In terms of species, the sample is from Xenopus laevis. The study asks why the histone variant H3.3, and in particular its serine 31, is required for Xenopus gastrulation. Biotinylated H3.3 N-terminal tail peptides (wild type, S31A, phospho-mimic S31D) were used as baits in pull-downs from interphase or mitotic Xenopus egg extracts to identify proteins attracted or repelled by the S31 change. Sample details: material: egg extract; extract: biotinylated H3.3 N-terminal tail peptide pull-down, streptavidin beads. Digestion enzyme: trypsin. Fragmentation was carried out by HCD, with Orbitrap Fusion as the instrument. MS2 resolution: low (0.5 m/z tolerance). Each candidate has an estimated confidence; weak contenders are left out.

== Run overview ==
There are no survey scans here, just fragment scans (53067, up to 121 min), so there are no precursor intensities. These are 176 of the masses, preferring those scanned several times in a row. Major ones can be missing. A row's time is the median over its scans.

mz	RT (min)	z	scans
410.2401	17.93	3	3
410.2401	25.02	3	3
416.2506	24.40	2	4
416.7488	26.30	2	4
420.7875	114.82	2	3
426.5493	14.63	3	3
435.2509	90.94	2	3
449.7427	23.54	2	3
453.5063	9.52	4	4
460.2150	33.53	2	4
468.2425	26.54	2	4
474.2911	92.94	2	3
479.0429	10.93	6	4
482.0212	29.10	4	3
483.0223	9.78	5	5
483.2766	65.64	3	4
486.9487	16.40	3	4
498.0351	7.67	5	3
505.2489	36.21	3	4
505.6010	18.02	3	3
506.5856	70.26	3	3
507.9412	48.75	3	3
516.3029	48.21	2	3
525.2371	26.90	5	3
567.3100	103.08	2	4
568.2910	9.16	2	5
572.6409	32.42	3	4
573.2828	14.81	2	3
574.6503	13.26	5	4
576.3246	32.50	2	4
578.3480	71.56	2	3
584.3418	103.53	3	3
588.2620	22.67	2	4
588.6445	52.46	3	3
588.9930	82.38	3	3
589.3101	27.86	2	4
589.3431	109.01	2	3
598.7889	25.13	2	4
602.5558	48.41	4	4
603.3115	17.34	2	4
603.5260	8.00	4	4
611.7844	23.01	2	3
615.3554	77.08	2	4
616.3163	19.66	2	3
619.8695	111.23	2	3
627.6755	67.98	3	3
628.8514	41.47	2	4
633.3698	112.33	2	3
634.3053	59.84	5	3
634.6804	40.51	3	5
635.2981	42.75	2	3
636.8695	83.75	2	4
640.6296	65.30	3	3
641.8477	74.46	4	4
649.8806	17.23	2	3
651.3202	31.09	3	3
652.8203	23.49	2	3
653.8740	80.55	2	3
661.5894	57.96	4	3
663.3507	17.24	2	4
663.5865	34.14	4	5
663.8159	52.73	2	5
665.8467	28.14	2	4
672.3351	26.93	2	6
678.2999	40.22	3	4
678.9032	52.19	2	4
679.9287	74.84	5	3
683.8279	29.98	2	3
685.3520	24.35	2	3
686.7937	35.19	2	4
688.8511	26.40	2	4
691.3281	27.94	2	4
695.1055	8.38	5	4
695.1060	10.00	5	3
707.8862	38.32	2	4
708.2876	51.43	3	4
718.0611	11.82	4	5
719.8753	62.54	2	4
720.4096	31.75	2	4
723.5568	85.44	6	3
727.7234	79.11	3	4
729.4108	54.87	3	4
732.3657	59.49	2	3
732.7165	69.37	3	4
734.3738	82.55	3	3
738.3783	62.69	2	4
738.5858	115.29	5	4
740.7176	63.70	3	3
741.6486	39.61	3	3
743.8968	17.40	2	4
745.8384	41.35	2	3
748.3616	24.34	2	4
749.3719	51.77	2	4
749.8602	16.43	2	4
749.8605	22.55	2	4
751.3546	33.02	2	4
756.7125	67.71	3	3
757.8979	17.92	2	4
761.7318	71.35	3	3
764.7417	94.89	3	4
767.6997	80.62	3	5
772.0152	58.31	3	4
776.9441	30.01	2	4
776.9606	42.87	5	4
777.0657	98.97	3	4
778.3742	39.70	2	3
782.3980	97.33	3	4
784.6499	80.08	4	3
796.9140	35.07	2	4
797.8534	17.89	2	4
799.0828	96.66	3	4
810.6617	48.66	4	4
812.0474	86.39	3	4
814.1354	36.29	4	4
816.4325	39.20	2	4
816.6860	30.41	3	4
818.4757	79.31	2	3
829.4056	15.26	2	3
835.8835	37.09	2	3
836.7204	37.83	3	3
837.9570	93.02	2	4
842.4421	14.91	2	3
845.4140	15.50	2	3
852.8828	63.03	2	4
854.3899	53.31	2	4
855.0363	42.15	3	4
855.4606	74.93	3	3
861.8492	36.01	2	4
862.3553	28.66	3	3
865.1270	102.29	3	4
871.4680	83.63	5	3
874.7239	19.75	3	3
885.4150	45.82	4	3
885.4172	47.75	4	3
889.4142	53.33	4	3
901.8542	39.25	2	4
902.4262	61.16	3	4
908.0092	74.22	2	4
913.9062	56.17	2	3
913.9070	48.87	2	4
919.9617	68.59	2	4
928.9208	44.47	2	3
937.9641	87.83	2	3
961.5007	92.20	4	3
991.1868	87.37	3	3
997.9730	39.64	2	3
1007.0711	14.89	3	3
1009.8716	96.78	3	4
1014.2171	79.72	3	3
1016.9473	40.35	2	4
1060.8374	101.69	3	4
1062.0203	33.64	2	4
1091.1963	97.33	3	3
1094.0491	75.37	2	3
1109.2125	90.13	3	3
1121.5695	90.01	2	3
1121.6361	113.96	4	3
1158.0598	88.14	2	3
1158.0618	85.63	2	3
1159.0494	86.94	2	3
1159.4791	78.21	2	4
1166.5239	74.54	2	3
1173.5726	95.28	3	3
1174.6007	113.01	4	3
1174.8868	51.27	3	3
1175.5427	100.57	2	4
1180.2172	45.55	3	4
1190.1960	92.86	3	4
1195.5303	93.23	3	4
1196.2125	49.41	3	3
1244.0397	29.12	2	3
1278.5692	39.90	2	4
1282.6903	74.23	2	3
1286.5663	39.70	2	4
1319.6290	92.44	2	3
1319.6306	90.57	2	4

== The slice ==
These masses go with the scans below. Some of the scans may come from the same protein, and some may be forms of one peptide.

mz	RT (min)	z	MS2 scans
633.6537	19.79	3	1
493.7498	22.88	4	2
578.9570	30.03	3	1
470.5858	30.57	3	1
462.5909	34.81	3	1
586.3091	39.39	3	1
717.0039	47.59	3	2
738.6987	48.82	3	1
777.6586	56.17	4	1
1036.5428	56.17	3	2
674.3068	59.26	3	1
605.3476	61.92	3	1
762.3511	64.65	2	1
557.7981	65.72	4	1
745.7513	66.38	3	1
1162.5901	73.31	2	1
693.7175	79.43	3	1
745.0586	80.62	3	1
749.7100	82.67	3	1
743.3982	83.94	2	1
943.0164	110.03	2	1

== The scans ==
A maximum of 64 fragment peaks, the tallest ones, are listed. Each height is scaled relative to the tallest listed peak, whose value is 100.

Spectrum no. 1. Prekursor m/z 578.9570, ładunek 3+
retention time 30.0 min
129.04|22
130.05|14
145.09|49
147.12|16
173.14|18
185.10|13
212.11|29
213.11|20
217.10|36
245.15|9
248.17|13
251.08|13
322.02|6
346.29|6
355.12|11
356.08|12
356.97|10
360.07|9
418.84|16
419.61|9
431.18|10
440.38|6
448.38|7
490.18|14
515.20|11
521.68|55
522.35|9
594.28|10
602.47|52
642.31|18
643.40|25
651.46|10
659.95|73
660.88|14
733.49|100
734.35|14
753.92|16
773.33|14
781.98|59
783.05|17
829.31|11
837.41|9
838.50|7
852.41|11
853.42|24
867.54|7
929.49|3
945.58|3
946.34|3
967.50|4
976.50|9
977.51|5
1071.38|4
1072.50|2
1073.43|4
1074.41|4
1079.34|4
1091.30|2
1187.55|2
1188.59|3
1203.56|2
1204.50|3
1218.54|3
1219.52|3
Annotated peaks: 147.12 (y1 +K), 248.17 (y2 +T), 490.18 (y4 +NQ), 829.31 (y7 +PNQ), 976.50 (y8 +F), 1203.56 (y10 +AR), 602.47 (y10^2+), 659.95 (y11^2+ +D), 440.38 (y11^3+), 733.49 (y12^2+ +F), 781.98 (y13^2+ +P), 521.68 (y13^3+), 173.14 (b2 +TA), 129.04 (y1-H2O), 145.09 (a2), 977.51 (y8 isotope)
ID: TAPFDARFPNQNQTK, 99%

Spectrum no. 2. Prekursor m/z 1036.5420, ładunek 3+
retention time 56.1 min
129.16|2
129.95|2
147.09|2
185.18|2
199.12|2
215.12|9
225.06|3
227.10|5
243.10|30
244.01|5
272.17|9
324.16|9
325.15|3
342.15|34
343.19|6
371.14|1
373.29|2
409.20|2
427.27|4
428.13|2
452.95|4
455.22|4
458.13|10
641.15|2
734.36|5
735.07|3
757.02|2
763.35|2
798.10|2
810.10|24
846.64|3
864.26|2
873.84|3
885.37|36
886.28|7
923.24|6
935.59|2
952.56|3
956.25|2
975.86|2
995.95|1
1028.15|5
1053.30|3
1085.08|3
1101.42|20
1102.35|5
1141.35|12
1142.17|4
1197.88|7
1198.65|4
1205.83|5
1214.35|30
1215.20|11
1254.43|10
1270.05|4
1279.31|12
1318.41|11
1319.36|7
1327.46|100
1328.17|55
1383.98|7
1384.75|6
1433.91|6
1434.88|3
Annotated peaks: 147.09 (y1 +K), 373.29 (y3 +LL), 763.35 (y7), 935.59 (y9 +AT), 952.56 (y18^2+), 1101.42 (y21^2+ +PSI), 1214.35 (y23^2+ +PE), 810.10 (y23^3+), 1327.46 (y25^2+ +PE), 885.37 (y25^3+), 1383.98 (y26^2+ +I), 243.10 (b2 +EI), 342.15 (b3 +V), 455.22 (b4 +I), 225.06 (b2-H2O), 324.16 (b3-H2O), 215.12 (a2), 427.27 (a4)
ID: EIVIPEPEPSIKGREPSGQEATSTSDLLK, 90%

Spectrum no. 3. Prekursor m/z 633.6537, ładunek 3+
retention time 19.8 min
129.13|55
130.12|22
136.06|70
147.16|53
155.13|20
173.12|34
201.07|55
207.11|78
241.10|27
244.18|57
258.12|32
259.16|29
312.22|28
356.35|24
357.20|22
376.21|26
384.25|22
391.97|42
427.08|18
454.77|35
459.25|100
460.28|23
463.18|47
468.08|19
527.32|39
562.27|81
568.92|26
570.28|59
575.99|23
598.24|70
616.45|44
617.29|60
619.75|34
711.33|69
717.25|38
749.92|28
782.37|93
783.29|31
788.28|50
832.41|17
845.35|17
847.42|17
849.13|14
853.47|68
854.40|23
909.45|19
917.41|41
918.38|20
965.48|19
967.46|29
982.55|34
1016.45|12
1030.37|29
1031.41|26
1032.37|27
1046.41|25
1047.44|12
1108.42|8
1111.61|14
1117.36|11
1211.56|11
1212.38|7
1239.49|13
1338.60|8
Annotated peaks: 147.16 (y1 +K), 459.25 (y4 +PSQ), 717.25 (y6 +EE), 788.28 (y7 +A), 917.41 (y8 +E), 1046.41 (y9 +E), 1117.36 (y10 +A), 527.32 (b4), 598.24 (b5 +A), 711.33 (b6 +L), 356.35 (b6^2+), 782.37 (b7 +A), 391.97 (b7^2+), 853.47 (b8 +A), 427.08 (b8^2+), 982.55 (b9 +E), 1111.61 (b10 +E), 129.13 (a1 or y1-H2O), 460.28 (y4 isotope), 783.29 (b7 isotope), 854.40 (b8 isotope), 918.38 (y8 isotope), 1047.44 (y9 isotope)
ID: RQLEALAAEEAEEPSQK, 99%

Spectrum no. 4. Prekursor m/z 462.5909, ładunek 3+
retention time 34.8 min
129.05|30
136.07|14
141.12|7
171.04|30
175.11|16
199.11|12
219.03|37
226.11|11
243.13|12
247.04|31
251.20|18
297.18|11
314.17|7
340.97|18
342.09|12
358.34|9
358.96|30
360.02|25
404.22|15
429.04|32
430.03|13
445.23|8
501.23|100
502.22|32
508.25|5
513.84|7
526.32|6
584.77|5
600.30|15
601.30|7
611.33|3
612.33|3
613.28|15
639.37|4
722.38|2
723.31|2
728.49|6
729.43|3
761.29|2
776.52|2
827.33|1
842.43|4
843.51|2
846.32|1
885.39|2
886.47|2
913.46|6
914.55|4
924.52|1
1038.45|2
Annotated peaks: 175.11 (y1 +R), 404.22 (y4 +ASA), 501.23 (y5 +P), 251.20 (y5^2+), 600.30 (y6 +V), 728.49 (y7 +K), 842.43 (y8 +N), 913.46 (y9 +A), 513.84 (y10^2+ +L), 247.04 (b2 +DM), 885.39 (b8), 526.32 (b5-H2O), 219.03 (a2), 445.23 (a4), 502.22 (y5 isotope), 601.30 (y6 isotope), 729.43 (y7 isotope), 843.51 (y8 isotope), 914.55 (y9 isotope)
ID: DMLLANKVPASAR, 99%

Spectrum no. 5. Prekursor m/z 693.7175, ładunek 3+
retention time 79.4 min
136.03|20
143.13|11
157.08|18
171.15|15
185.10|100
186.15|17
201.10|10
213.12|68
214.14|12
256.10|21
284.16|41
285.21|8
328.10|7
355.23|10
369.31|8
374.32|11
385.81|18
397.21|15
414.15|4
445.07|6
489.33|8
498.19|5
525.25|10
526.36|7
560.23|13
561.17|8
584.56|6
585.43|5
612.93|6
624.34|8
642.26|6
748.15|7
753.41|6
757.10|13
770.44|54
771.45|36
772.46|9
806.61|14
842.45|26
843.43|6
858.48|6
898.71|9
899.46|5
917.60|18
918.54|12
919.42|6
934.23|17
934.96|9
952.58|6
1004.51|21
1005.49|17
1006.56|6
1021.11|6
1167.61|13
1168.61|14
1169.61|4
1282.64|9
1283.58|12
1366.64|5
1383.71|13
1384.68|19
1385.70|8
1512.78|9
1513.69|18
Annotated peaks: 374.32 (y3 +KVK), 489.33 (y4 +D), 560.23 (y5 +A), 770.44 (y7 +PL), 385.81 (y7^2+), 1004.51 (y9 +SF), 1167.61 (y10 +Y), 584.56 (y10^2+), 1282.64 (y11 +D), 642.26 (y11^2+), 1383.71 (y12 +T), 1512.78 (y13 +E), 757.10 (y13^2+), 806.61 (y14^2+ +V), 898.71 (y16^2+ +IA), 934.23 (y17^2+ +A), 213.12 (b2 +VL), 284.16 (b3 +A), 397.21 (b4 +I), 753.41 (y7-NH3), 1366.64 (y12-NH3), 185.10 (a2), 256.10 (a3), 917.60 (y8 or b17^2+), 136.03 (immonium Y), 1005.49 (y9 isotope)
ID: VLAIAVETDYSFPLADKVK, 99%

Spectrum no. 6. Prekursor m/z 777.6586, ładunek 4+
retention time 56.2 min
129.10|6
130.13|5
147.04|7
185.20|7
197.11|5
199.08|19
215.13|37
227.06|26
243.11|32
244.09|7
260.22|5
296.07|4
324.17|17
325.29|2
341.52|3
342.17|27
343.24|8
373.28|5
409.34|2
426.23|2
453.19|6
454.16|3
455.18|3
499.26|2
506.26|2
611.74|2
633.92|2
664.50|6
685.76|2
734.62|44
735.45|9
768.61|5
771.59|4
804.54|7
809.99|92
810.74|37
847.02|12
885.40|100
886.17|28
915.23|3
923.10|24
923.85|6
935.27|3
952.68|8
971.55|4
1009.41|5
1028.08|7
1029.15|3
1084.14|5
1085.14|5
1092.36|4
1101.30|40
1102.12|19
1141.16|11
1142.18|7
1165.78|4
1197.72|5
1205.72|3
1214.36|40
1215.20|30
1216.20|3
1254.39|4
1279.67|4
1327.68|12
Same neutral mass as scan 2, at another charge and at about the same time. The peaks in common include scan 2's b3, y1, y3, y18^2+, y21^2+, y23^2+, y23^3+ and y25^3+.
Annotated peaks: 147.04 (y1 +K), 260.22 (y2 +L), 373.28 (y3 +L), 952.68 (y18^2+), 1101.30 (y21^2+ +PSI), 734.62 (y21^3+), 1165.78 (y22^2+ +E), 1214.36 (y23^2+ +P), 809.99 (y23^3+), 885.40 (y25^3+ +PE), 923.10 (y26^3+ +I), 243.11 (b2 +EI), 342.17 (b3 +V), 129.10 (y1-H2O), 847.02 (y24-H2O^3+), 324.17 (b3-H2O), 215.13 (a2)
ID: EIVIPEPEPSIKGREPSGQEATSTSDLLK, 99%

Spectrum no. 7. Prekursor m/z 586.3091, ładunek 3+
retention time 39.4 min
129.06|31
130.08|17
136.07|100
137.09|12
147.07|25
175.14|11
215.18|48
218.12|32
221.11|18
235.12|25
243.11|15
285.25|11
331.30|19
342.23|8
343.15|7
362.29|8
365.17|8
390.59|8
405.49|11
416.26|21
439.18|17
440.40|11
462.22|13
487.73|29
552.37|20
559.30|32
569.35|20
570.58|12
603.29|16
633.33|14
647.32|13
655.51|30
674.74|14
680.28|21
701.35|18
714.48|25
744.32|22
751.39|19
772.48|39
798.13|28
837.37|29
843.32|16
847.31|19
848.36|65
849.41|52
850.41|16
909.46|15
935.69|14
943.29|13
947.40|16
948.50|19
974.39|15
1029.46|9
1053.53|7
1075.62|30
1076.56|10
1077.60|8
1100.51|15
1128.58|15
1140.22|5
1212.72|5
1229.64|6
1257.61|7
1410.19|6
Annotated peaks: 175.14 (y1 +R), 439.18 (y3 +YT), 552.37 (y4 +I), 680.28 (y5 +Q), 751.39 (y6 +A), 848.36 (y7 +P), 947.40 (y8 +V), 1075.62 (y9 +Q), 1212.72 (y10 +H), 655.51 (y11^2+ +P), 221.11 (b2 +YG), 909.46 (b8), 603.29 (b11^2+ +PAQ), 136.07 (immonium Y), 1076.56 (y9 isotope)
ID: YGINPHQVPAQIYTR, 99%

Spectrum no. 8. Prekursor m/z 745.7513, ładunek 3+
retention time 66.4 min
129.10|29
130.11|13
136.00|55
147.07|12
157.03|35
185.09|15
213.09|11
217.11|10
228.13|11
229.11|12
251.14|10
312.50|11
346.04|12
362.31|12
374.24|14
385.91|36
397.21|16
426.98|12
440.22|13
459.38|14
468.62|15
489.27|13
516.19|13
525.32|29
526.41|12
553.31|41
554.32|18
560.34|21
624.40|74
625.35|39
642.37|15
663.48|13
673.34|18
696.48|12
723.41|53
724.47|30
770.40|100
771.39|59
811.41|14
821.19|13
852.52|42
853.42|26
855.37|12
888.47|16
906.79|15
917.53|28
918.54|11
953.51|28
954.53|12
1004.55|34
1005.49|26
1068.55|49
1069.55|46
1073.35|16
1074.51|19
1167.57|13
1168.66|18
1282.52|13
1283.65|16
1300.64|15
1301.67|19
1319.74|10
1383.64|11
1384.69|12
Compared with scan 5, this peptide measures about 156.10 Da heavier. Recurring here: scan 5's y4, y5, y7, y7^2+, y9, y10, y11 and y12. Moved by the same mass: scan 5's b3 to 440.22 (b4 here), b4 to 553.31 (b5 here).
Annotated peaks: 147.07 (y1 +K), 374.24 (y3 +KV), 489.27 (y4 +D), 560.34 (y5 +A), 673.34 (y6 +L), 770.40 (y7 +P), 385.91 (y7^2+), 917.53 (y8 +F), 459.38 (y8^2+), 1004.55 (y9 +S), 1167.57 (y10 +Y), 1282.52 (y11 +D), 1383.64 (y12 +T), 185.09 (b3^2+ +RVL), 440.22 (b4 +A), 553.31 (b5 +I), 624.40 (b6 +A), 723.41 (b7 +V), 362.31 (b7^2+), 852.52 (b8 +E), 426.98 (b8^2+), 953.51 (b9 +T), 1068.55 (b10 +D), 229.11 (y2-NH3), 1300.64 (b12-H2O), 525.32 (a5), 228.13 (a2 or y2-H2O), 136.00 (immonium Y), 554.32 (b5 isotope), 625.35 (b6 isotope), 724.47 (b7 isotope), 771.39 (y7 isotope), 853.42 (b8 isotope), 918.54 (y8 isotope), 954.53 (b9 isotope), 1005.49 (y9 isotope)
ID: RVLAIAVETDYSFPLADKVK, 99%

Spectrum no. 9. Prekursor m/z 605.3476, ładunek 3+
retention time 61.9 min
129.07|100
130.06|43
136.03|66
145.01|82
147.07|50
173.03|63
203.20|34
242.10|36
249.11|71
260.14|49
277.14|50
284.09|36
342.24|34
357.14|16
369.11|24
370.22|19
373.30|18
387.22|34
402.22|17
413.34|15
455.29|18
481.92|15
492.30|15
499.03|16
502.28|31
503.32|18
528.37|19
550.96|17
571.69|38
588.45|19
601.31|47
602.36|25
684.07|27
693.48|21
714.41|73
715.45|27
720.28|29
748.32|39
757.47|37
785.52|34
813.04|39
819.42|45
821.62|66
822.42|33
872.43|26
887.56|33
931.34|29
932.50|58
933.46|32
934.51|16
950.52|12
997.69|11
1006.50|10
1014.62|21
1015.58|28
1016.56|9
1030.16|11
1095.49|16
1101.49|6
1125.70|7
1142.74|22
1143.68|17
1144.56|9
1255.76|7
Annotated peaks: no ion series assigned
ID: no confident match

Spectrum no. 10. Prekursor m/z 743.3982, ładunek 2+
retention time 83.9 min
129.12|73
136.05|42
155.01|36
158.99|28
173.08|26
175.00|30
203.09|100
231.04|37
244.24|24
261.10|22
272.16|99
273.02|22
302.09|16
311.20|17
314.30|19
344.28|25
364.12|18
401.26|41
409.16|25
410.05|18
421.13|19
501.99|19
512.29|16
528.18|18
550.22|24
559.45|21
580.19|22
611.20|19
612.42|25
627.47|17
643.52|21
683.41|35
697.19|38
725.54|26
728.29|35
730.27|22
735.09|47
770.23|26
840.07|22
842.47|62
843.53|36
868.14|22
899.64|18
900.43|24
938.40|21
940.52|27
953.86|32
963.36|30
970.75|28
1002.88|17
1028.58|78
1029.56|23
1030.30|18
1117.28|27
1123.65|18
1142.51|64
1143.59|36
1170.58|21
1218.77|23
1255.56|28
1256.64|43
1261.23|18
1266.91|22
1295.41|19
Annotated peaks: 175.00 (y1 +R), 272.16 (y2 +P), 401.26 (y3 +E), 627.47 (y5 +LI), 728.29 (y6 +T), 842.47 (y7 +N), 1028.58 (y8 +W), 1142.51 (y9 +N), 1255.56 (y10 +L), 231.04 (b2 +VM), 344.28 (b3 +L), 203.09 (a2), 158.99 (immonium W), 843.53 (y7 isotope), 1029.56 (y8 isotope), 1143.59 (y9 isotope)
ID: VMLNWNTLIEPR, 99%

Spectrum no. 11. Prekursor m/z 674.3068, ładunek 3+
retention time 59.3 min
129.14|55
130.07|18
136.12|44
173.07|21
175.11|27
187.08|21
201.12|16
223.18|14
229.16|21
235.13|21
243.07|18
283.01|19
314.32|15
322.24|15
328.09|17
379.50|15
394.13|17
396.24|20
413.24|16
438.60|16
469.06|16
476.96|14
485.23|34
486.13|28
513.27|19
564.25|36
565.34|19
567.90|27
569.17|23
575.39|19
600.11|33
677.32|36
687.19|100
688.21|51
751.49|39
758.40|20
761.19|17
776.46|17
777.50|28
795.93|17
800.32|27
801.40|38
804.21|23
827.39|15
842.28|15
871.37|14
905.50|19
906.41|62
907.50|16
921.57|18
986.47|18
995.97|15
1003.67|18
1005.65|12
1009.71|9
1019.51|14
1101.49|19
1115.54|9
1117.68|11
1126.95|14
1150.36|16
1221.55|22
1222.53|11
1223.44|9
Annotated peaks: 175.11 (y1 +R), 322.24 (y2 +F), 485.23 (y3 +Y), 243.07 (y3^2+), 600.11 (y4 +D), 687.19 (y5 +S), 800.32 (y6 +I), 871.37 (y7 +A), 986.47 (y8 +D), 1101.49 (y9 +D), 229.16 (b4^2+), 1150.36 (b10), 1221.55 (b11 +A), 201.12 (b2-H2O), 136.12 (immonium Y), 688.21 (y5 isotope), 1222.53 (b11 isotope)
ID: AFTHTAQYDDAISDYFR, 99%

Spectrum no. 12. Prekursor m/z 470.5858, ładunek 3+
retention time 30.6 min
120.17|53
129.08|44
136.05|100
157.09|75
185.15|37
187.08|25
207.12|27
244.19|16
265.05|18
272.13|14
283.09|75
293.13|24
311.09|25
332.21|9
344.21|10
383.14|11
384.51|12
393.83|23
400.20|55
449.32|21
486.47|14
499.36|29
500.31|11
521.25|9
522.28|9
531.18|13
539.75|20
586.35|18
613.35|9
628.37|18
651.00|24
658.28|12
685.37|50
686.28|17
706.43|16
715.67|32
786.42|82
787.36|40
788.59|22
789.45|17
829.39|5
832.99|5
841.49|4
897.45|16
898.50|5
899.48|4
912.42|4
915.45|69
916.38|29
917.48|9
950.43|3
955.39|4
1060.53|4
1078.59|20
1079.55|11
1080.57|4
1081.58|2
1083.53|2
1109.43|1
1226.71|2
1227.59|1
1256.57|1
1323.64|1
Annotated peaks: 400.20 (y3 +PRK), 499.36 (y4 +V), 628.37 (y5 +E), 685.37 (y6 +G), 786.42 (y7 +T), 393.83 (y7^2+), 915.45 (y8 +E), 1078.59 (y9 +Y), 539.75 (y9^2+), 613.35 (y10^2+ +F), 185.15 (b2 +LA), 332.21 (b3 +F), 129.08 (y1-H2O), 897.45 (y8-H2O), 449.32 (y8-H2O^2+), 1060.53 (y9-H2O), 157.09 (a2), 120.17 (immonium F), 136.05 (immonium Y), 500.31 (y4 isotope), 686.28 (y6 isotope), 787.36 (y7 isotope), 898.50 (y8-H2O isotope), 916.38 (y8 isotope), 1079.55 (y9 isotope)
ID: LAFYETGEVPRK, 99%

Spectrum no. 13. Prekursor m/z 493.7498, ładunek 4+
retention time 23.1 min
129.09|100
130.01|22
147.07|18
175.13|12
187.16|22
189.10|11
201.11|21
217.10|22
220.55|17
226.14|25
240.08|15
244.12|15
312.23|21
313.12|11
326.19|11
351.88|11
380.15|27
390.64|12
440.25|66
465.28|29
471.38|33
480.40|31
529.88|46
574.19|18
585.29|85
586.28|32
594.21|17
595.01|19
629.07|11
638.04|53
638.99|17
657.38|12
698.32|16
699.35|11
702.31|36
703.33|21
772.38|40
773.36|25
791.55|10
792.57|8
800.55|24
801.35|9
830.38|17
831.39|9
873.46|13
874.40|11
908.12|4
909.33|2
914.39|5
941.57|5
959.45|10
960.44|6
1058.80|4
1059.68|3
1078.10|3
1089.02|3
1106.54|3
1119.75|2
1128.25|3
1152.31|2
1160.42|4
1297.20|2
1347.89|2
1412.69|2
Annotated peaks: 147.07 (y1 +K), 440.25 (y3 +HR), 220.55 (y3^2+), 702.31 (y5 +FD), 351.88 (y5^2+), 830.38 (y6 +K), 959.45 (y7 +E), 480.40 (y7^2+), 529.88 (y8^2+ +V), 594.21 (y9^2+ +E), 638.04 (y10^2+ +S), 800.55 (y13^2+ +PDL), 187.16 (b3^2+ +[Acetyl]-SDK), 585.29 (b5 +PD), 698.32 (b6 +L), 914.39 (b8 +SE), 129.09 (y1-H2O), 941.57 (y7-H2O), 791.55 (y13-H2O^2+), 217.10 (a2), 586.28 (b5 isotope), 703.33 (y5 isotope), 831.39 (y6 isotope), 960.44 (y7 isotope)
ID: [Acetyl]-SDKPDLSEVEKFDHRK, 99%

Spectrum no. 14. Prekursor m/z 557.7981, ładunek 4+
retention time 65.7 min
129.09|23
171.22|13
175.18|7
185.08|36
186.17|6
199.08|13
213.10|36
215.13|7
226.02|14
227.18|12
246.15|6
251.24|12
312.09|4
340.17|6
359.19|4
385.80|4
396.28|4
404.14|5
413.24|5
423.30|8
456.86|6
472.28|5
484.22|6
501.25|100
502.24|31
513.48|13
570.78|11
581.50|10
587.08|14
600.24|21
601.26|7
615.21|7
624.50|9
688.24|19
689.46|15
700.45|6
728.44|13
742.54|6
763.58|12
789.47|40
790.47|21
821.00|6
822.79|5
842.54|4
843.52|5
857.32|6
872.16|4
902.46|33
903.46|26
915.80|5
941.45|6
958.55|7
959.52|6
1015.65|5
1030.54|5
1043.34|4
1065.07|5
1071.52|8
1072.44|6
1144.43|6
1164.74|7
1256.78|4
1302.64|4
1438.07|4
Relative to scan 4, the neutral mass is about 842.41 Da heavier. Recurring here: scan 4's y1, y4, y5, y5^2+, y6, y7 and y8.
Annotated peaks: 175.18 (y1 +R), 246.15 (y2 +A), 404.14 (y4 +AS), 501.25 (y5 +P), 251.24 (y5^2+), 600.24 (y6 +V), 728.44 (y7 +K), 842.54 (y8 +N), 821.00 (y15^2+), 624.50 (y17^3+ +TE), 843.52 (b7), 958.55 (b8 +D), 484.22 (y5-NH3), 340.17 (b3-H2O), 941.45 (b8-NH3), 1071.52 (b9-H2O), 570.78 (y11^2+ or b15-H2O^3+), 502.24 (y5 isotope), 601.26 (y6 isotope)
ID: EDLTEVRDMLLANKVPASAR, 99%

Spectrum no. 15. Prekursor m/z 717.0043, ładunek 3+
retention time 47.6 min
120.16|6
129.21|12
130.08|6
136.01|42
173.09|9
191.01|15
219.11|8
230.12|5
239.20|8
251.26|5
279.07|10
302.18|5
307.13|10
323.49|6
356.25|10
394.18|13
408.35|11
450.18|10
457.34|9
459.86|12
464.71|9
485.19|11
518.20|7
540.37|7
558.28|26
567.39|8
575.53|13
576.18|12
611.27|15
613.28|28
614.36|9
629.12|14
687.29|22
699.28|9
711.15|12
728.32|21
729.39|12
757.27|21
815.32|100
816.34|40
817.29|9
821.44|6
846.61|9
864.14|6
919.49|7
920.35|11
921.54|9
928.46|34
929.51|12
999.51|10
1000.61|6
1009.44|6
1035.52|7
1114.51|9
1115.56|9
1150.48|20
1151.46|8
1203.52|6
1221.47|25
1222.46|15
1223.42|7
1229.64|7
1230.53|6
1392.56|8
Relative to scan 11, this peptide measures about 128.09 Da heavier. The peaks in common include scan 11's b10 and b11. Moved by the same mass, divided by the ion's charge: scan 11's y2 to 450.18 (y3 here), y3 to 613.28 (y4 here), y3^2+ to 307.13 (y4^2+ here), y4 to 728.32 (y5 here), y5 to 815.32 (y6 here).
Annotated peaks: 450.18 (y3 +FRK), 613.28 (y4 +Y), 307.13 (y4^2+), 728.32 (y5 +D), 815.32 (y6 +S), 408.35 (y6^2+), 928.46 (y7 +I), 464.71 (y7^2+), 999.51 (y8 +A), 1114.51 (y9 +D), 1229.64 (y10 +D), 1392.56 (y11 +Y), 219.11 (b2 +AF), 629.12 (b6), 757.27 (b7 +Q), 920.35 (b8 +Y), 1035.52 (b9 +D), 518.20 (b9^2+), 1150.48 (b10 +D), 575.53 (b10^2+), 1221.47 (b11 +A), 302.18 (b3-H2O), 1203.52 (b11-H2O), 191.01 (a2), 558.28 (b5 or y9^2+), 611.27 (b6-H2O or b11^2+), 120.16 (immonium F), 136.01 (immonium Y), 614.36 (y4 isotope), 729.39 (y5 isotope), 816.34 (y6 isotope), 929.51 (y7 isotope), 1000.61 (y8 isotope), 1151.46 (b10 isotope), 1222.46 (b11 isotope), 1230.53 (y10 isotope)
ID: AFTHTAQYDDAISDYFRK, 99%

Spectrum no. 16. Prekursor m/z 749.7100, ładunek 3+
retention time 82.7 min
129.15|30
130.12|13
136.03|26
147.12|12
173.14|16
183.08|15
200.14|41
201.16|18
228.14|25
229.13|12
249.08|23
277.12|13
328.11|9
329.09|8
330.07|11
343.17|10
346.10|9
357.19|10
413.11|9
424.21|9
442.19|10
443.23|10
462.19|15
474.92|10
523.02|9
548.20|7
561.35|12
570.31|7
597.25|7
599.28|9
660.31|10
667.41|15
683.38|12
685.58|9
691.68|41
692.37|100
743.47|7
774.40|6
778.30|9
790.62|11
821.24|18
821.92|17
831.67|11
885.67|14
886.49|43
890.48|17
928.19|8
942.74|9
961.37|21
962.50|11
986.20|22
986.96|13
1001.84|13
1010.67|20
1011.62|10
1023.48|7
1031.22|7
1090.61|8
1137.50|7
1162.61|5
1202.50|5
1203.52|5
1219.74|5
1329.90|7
Annotated peaks: 147.12 (y1 +K), 462.19 (y4 +SEV), 561.35 (y5 +V), 660.31 (y6 +V), 890.48 (y8 +TE), 961.37 (y9 +A), 1090.61 (y10 +E), 1010.67 (y18^2+), 228.14 (b2 +NL), 343.17 (b3 +D), 442.19 (b4 +V), 129.15 (y1-H2O), 357.19 (y3-H2O), 424.21 (b4-H2O), 683.38 (b6-H2O), 570.31 (b10-H2O^2+), 928.19 (b17-H2O^2+), 200.14 (a2), 962.50 (y9 isotope)
ID: NLDVMKEAQQEATEVVSEVK, 99%

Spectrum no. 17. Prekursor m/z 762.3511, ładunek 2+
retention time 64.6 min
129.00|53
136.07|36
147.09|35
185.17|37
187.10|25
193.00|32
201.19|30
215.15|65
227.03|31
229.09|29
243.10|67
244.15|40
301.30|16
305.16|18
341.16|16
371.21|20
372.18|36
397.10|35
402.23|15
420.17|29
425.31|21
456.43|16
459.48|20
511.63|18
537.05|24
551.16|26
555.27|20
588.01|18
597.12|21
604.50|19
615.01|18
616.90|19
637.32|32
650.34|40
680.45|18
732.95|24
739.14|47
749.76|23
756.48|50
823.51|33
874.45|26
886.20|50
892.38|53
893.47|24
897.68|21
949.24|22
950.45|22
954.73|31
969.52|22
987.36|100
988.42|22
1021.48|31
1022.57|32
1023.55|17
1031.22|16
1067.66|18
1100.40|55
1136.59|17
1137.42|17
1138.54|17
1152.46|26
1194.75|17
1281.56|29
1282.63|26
Annotated peaks: 147.09 (y1 +K), 305.16 (y3 +SA), 420.17 (y4 +D), 551.16 (y5 +M), 650.34 (y6 +V), 892.38 (y8 +EI), 1021.48 (y9 +E), 1152.46 (y10 +M), 1281.56 (y11 +E), 243.10 (b2 +LE), 372.18 (b3 +E), 129.00 (y1-H2O), 402.23 (y4-H2O), 215.15 (a2), 874.45 (b7 or y8-H2O), 893.47 (y8 isotope), 1282.63 (y11 isotope)
ID: LEEMEEIVMDSAK, 99%

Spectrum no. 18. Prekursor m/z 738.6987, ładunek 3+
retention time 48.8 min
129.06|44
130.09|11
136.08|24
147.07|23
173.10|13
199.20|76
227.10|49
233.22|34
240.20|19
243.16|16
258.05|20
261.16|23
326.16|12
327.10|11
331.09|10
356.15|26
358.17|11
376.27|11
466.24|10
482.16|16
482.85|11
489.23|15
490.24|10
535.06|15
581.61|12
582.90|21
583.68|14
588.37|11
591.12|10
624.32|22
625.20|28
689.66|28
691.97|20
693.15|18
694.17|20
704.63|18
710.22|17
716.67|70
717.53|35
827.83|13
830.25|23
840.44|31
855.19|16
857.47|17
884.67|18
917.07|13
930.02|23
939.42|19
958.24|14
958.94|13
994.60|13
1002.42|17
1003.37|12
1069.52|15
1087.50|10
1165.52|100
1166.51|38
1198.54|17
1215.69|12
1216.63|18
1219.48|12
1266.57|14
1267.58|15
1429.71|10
Annotated peaks: 147.07 (y1 +K), 624.32 (y5), 840.44 (y7 +SE), 939.42 (y8 +V), 535.06 (y9^2+ +E), 1165.52 (y10 +P), 1266.57 (y11 +T), 1429.71 (y12 +Y), 930.02 (y16^2+), 994.60 (y17^2+ +E), 227.10 (b2 +LL), 356.15 (b3 +E), 129.06 (y1-H2O), 827.83 (y14-H2O^2+), 199.20 (a2), 136.08 (immonium Y), 1166.51 (y10 isotope)
ID: LLEVSENYTPEVSEYKEGK, 99%

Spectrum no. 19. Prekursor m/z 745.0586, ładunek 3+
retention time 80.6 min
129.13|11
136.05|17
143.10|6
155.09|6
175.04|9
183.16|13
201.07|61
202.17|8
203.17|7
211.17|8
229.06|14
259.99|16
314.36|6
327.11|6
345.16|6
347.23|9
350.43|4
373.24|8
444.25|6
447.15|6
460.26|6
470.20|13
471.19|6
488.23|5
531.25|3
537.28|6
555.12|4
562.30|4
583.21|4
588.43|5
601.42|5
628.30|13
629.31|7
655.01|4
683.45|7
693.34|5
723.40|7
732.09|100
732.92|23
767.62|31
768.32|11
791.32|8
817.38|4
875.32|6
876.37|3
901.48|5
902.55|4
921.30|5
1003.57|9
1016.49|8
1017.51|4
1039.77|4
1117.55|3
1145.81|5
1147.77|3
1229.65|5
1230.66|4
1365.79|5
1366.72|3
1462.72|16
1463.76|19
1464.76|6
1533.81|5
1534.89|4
Annotated peaks: 347.23 (y3 +LSK), 460.26 (y4 +I), 588.43 (y5 +K), 901.48 (y8 +EAL), 1016.49 (y9 +D), 655.01 (y11^2+ +YE), 1365.79 (y12 +G), 1462.72 (y13 +P), 732.09 (y13^2+), 1533.81 (y14 +A), 767.62 (y14^2+), 229.06 (b2 +EV), 488.23 (b5 +SDG), 601.42 (b6 +I), 129.13 (y1-H2O), 211.17 (b2-H2O), 470.20 (b5-H2O), 583.21 (b6-H2O), 201.07 (a2), 136.05 (immonium Y), 1017.51 (y9 isotope), 1366.72 (y12 isotope), 1534.89 (y14 isotope)
ID: EVSDGIVAPGYEDEALKILSK, 99%

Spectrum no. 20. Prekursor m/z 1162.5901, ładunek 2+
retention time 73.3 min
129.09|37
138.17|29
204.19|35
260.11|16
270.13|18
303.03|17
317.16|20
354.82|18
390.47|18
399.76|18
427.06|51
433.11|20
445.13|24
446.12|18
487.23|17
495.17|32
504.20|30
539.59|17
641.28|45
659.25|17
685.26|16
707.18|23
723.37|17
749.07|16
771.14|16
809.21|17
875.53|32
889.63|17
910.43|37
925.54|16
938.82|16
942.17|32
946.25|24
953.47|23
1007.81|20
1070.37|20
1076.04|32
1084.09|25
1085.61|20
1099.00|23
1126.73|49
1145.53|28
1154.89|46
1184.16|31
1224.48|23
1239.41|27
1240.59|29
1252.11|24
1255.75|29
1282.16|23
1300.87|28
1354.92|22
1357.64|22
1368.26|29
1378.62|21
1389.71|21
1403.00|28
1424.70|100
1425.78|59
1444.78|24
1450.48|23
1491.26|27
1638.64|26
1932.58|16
Annotated peaks: 260.11 (y2 +LK), 504.20 (y4 +ED), 641.28 (y5 +H), 910.43 (y8 +GVL), 1424.70 (y13), 445.13 (b5), 1085.61 (b11), 129.09 (y1-H2O), 487.23 (y4-NH3), 270.13 (b3-NH3), 427.06 (b5-H2O), 659.25 (a7), 1425.78 (y13 isotope)
ID: SAQSALENVNAISEGVLHEDLK, 90%

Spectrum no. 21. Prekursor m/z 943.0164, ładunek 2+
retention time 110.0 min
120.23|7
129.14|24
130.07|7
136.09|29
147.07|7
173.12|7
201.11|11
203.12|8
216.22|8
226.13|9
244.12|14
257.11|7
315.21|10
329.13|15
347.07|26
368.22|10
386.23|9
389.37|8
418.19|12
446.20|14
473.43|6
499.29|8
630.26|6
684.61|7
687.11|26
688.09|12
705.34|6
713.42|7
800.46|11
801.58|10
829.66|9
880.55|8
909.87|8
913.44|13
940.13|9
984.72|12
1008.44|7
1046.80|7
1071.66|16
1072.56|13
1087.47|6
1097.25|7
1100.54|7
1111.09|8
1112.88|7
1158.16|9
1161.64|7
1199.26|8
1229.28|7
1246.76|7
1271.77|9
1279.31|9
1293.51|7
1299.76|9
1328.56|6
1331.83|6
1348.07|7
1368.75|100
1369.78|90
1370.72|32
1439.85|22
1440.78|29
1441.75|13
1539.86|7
Annotated peaks: 630.26 (y6), 687.11 (y7 +G), 800.46 (y8 +I), 913.44 (y9 +L), 984.72 (y10 +A), 1071.66 (y11 +S), 1271.77 (y13 +SL), 1368.75 (y14 +P), 1439.85 (y15 +A), 347.07 (b3 +MSQ), 446.20 (b4 +V), 201.11 (b2-H2O), 329.13 (b3-H2O), 499.29 (b5-H2O), 418.19 (a4), 688.09 (y7 isotope), 1072.56 (y11 isotope), 1369.78 (y14 isotope)
ID: MSQVAPSLSALIGEVVGAR, 99%

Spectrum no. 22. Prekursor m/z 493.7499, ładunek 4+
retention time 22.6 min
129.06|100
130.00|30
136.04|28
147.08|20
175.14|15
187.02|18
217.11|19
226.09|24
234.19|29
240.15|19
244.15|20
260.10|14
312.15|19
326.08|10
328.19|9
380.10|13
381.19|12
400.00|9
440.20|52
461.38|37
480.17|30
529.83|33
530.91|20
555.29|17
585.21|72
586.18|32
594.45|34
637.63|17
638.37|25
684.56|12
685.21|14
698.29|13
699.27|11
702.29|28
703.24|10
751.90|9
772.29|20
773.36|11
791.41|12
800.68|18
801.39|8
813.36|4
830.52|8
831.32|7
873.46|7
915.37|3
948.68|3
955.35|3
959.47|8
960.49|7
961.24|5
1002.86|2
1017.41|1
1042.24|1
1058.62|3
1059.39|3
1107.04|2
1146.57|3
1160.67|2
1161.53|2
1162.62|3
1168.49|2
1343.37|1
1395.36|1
The same precursor as scan 13. Recurring here: that scan's y5, y6, y7, y7^2+, y8^2+, y9^2+, y10^2+ and y13^2+.
Annotated peaks: 147.08 (y1 +K), 440.20 (y3 +HR), 555.29 (y4 +D), 702.29 (y5 +F), 830.52 (y6 +K), 959.47 (y7 +E), 480.17 (y7^2+), 1058.62 (y8 +V), 529.83 (y8^2+), 594.45 (y9^2+ +E), 637.63 (y10^2+ +S), 751.90 (y12^2+ +DL), 800.68 (y13^2+ +P), 187.02 (b3^2+ +[Acetyl]-SDK), 585.21 (b5 +PD), 698.29 (b6 +L), 129.06 (y1-H2O), 813.36 (y6-NH3), 791.41 (y13-H2O^2+), 217.11 (a2), 685.21 (y5-NH3 or y11-H2O^2+), 586.18 (b5 isotope), 703.24 (y5 isotope)
ID: [Acetyl]-SDKPDLSEVEKFDHRK, 99%

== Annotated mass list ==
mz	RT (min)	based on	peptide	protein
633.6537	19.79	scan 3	RQLEALAAEEAEEPSQK	nop56.L
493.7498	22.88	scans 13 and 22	[Acetyl]-SDKPDLSEVEKFDHRK	Uncharacterized protein (A0A974H7I9)
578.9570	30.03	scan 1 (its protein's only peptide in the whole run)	TAPFDARFPNQNQTK	cox6b1.S (rests on one peptide)
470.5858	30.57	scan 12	LAFYETGEVPRK	nop56.L
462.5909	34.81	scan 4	DMLLANKVPASAR	rplp0.L
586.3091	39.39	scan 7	YGINPHQVPAQIYTR	Bifunctional purine biosynthesis protein ATIC (Q6ING0)
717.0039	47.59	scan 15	AFTHTAQYDDAISDYFRK	Bifunctional purine biosynthesis protein ATIC (Q6ING0)
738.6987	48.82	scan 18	LLEVSENYTPEVSEYKEGK	coil
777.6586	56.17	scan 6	EIVIPEPEPSIKGREPSGQEATSTSDLLK	srrm1.S
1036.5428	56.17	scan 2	EIVIPEPEPSIKGREPSGQEATSTSDLLK	srrm1.S
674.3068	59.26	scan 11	AFTHTAQYDDAISDYFR	Bifunctional purine biosynthesis protein ATIC (Q6ING0)
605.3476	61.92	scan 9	unlabelled	-
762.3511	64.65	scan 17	LEEMEEIVMDSAK	nop56.L
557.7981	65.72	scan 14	EDLTEVRDMLLANKVPASAR	rplp0.L
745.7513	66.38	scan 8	RVLAIAVETDYSFPLADKVK	rplp0.L
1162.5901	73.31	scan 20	SAQSALENVNAISEGVLHEDLK	nop56.L
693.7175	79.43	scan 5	VLAIAVETDYSFPLADKVK	rplp0.L
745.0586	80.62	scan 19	EVSDGIVAPGYEDEALKILSK	Bifunctional purine biosynthesis protein ATIC (Q6ING0)
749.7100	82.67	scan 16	NLDVMKEAQQEATEVVSEVK	nop56.L
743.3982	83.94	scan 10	VMLNWNTLIEPR	coil
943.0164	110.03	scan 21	MSQVAPSLSALIGEVVGAR	nop56.L

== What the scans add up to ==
- Scans 3, 12, 16, 17, 20 and 21: 6 peptides of Nucleolar protein 56 (nop56.L, Q90W60). These scans cover residues 56-77, 228-240, 289-307, 405-436 and 452-468 of its 532 residues.
- Scans 4, 5, 8 and 14: 4 peptides of 60S acidic ribosomal protein P0 (rplp0.L, A0A974E0X9). These scans cover residues 93-112 and 247-266 of its 314 residues.
- Scans 7, 11, 15 and 19: 4 peptides of Bifunctional purine biosynthesis protein ATIC (LOC443576, Q6ING0). These scans cover residues 180-197, 210-224 and 338-358 of its 593 residues.
- Scans 10 and 18: 2 peptides of Coilin (coil, Q09003). These scans cover residues 446-464 and 514-525 of its 536 residues.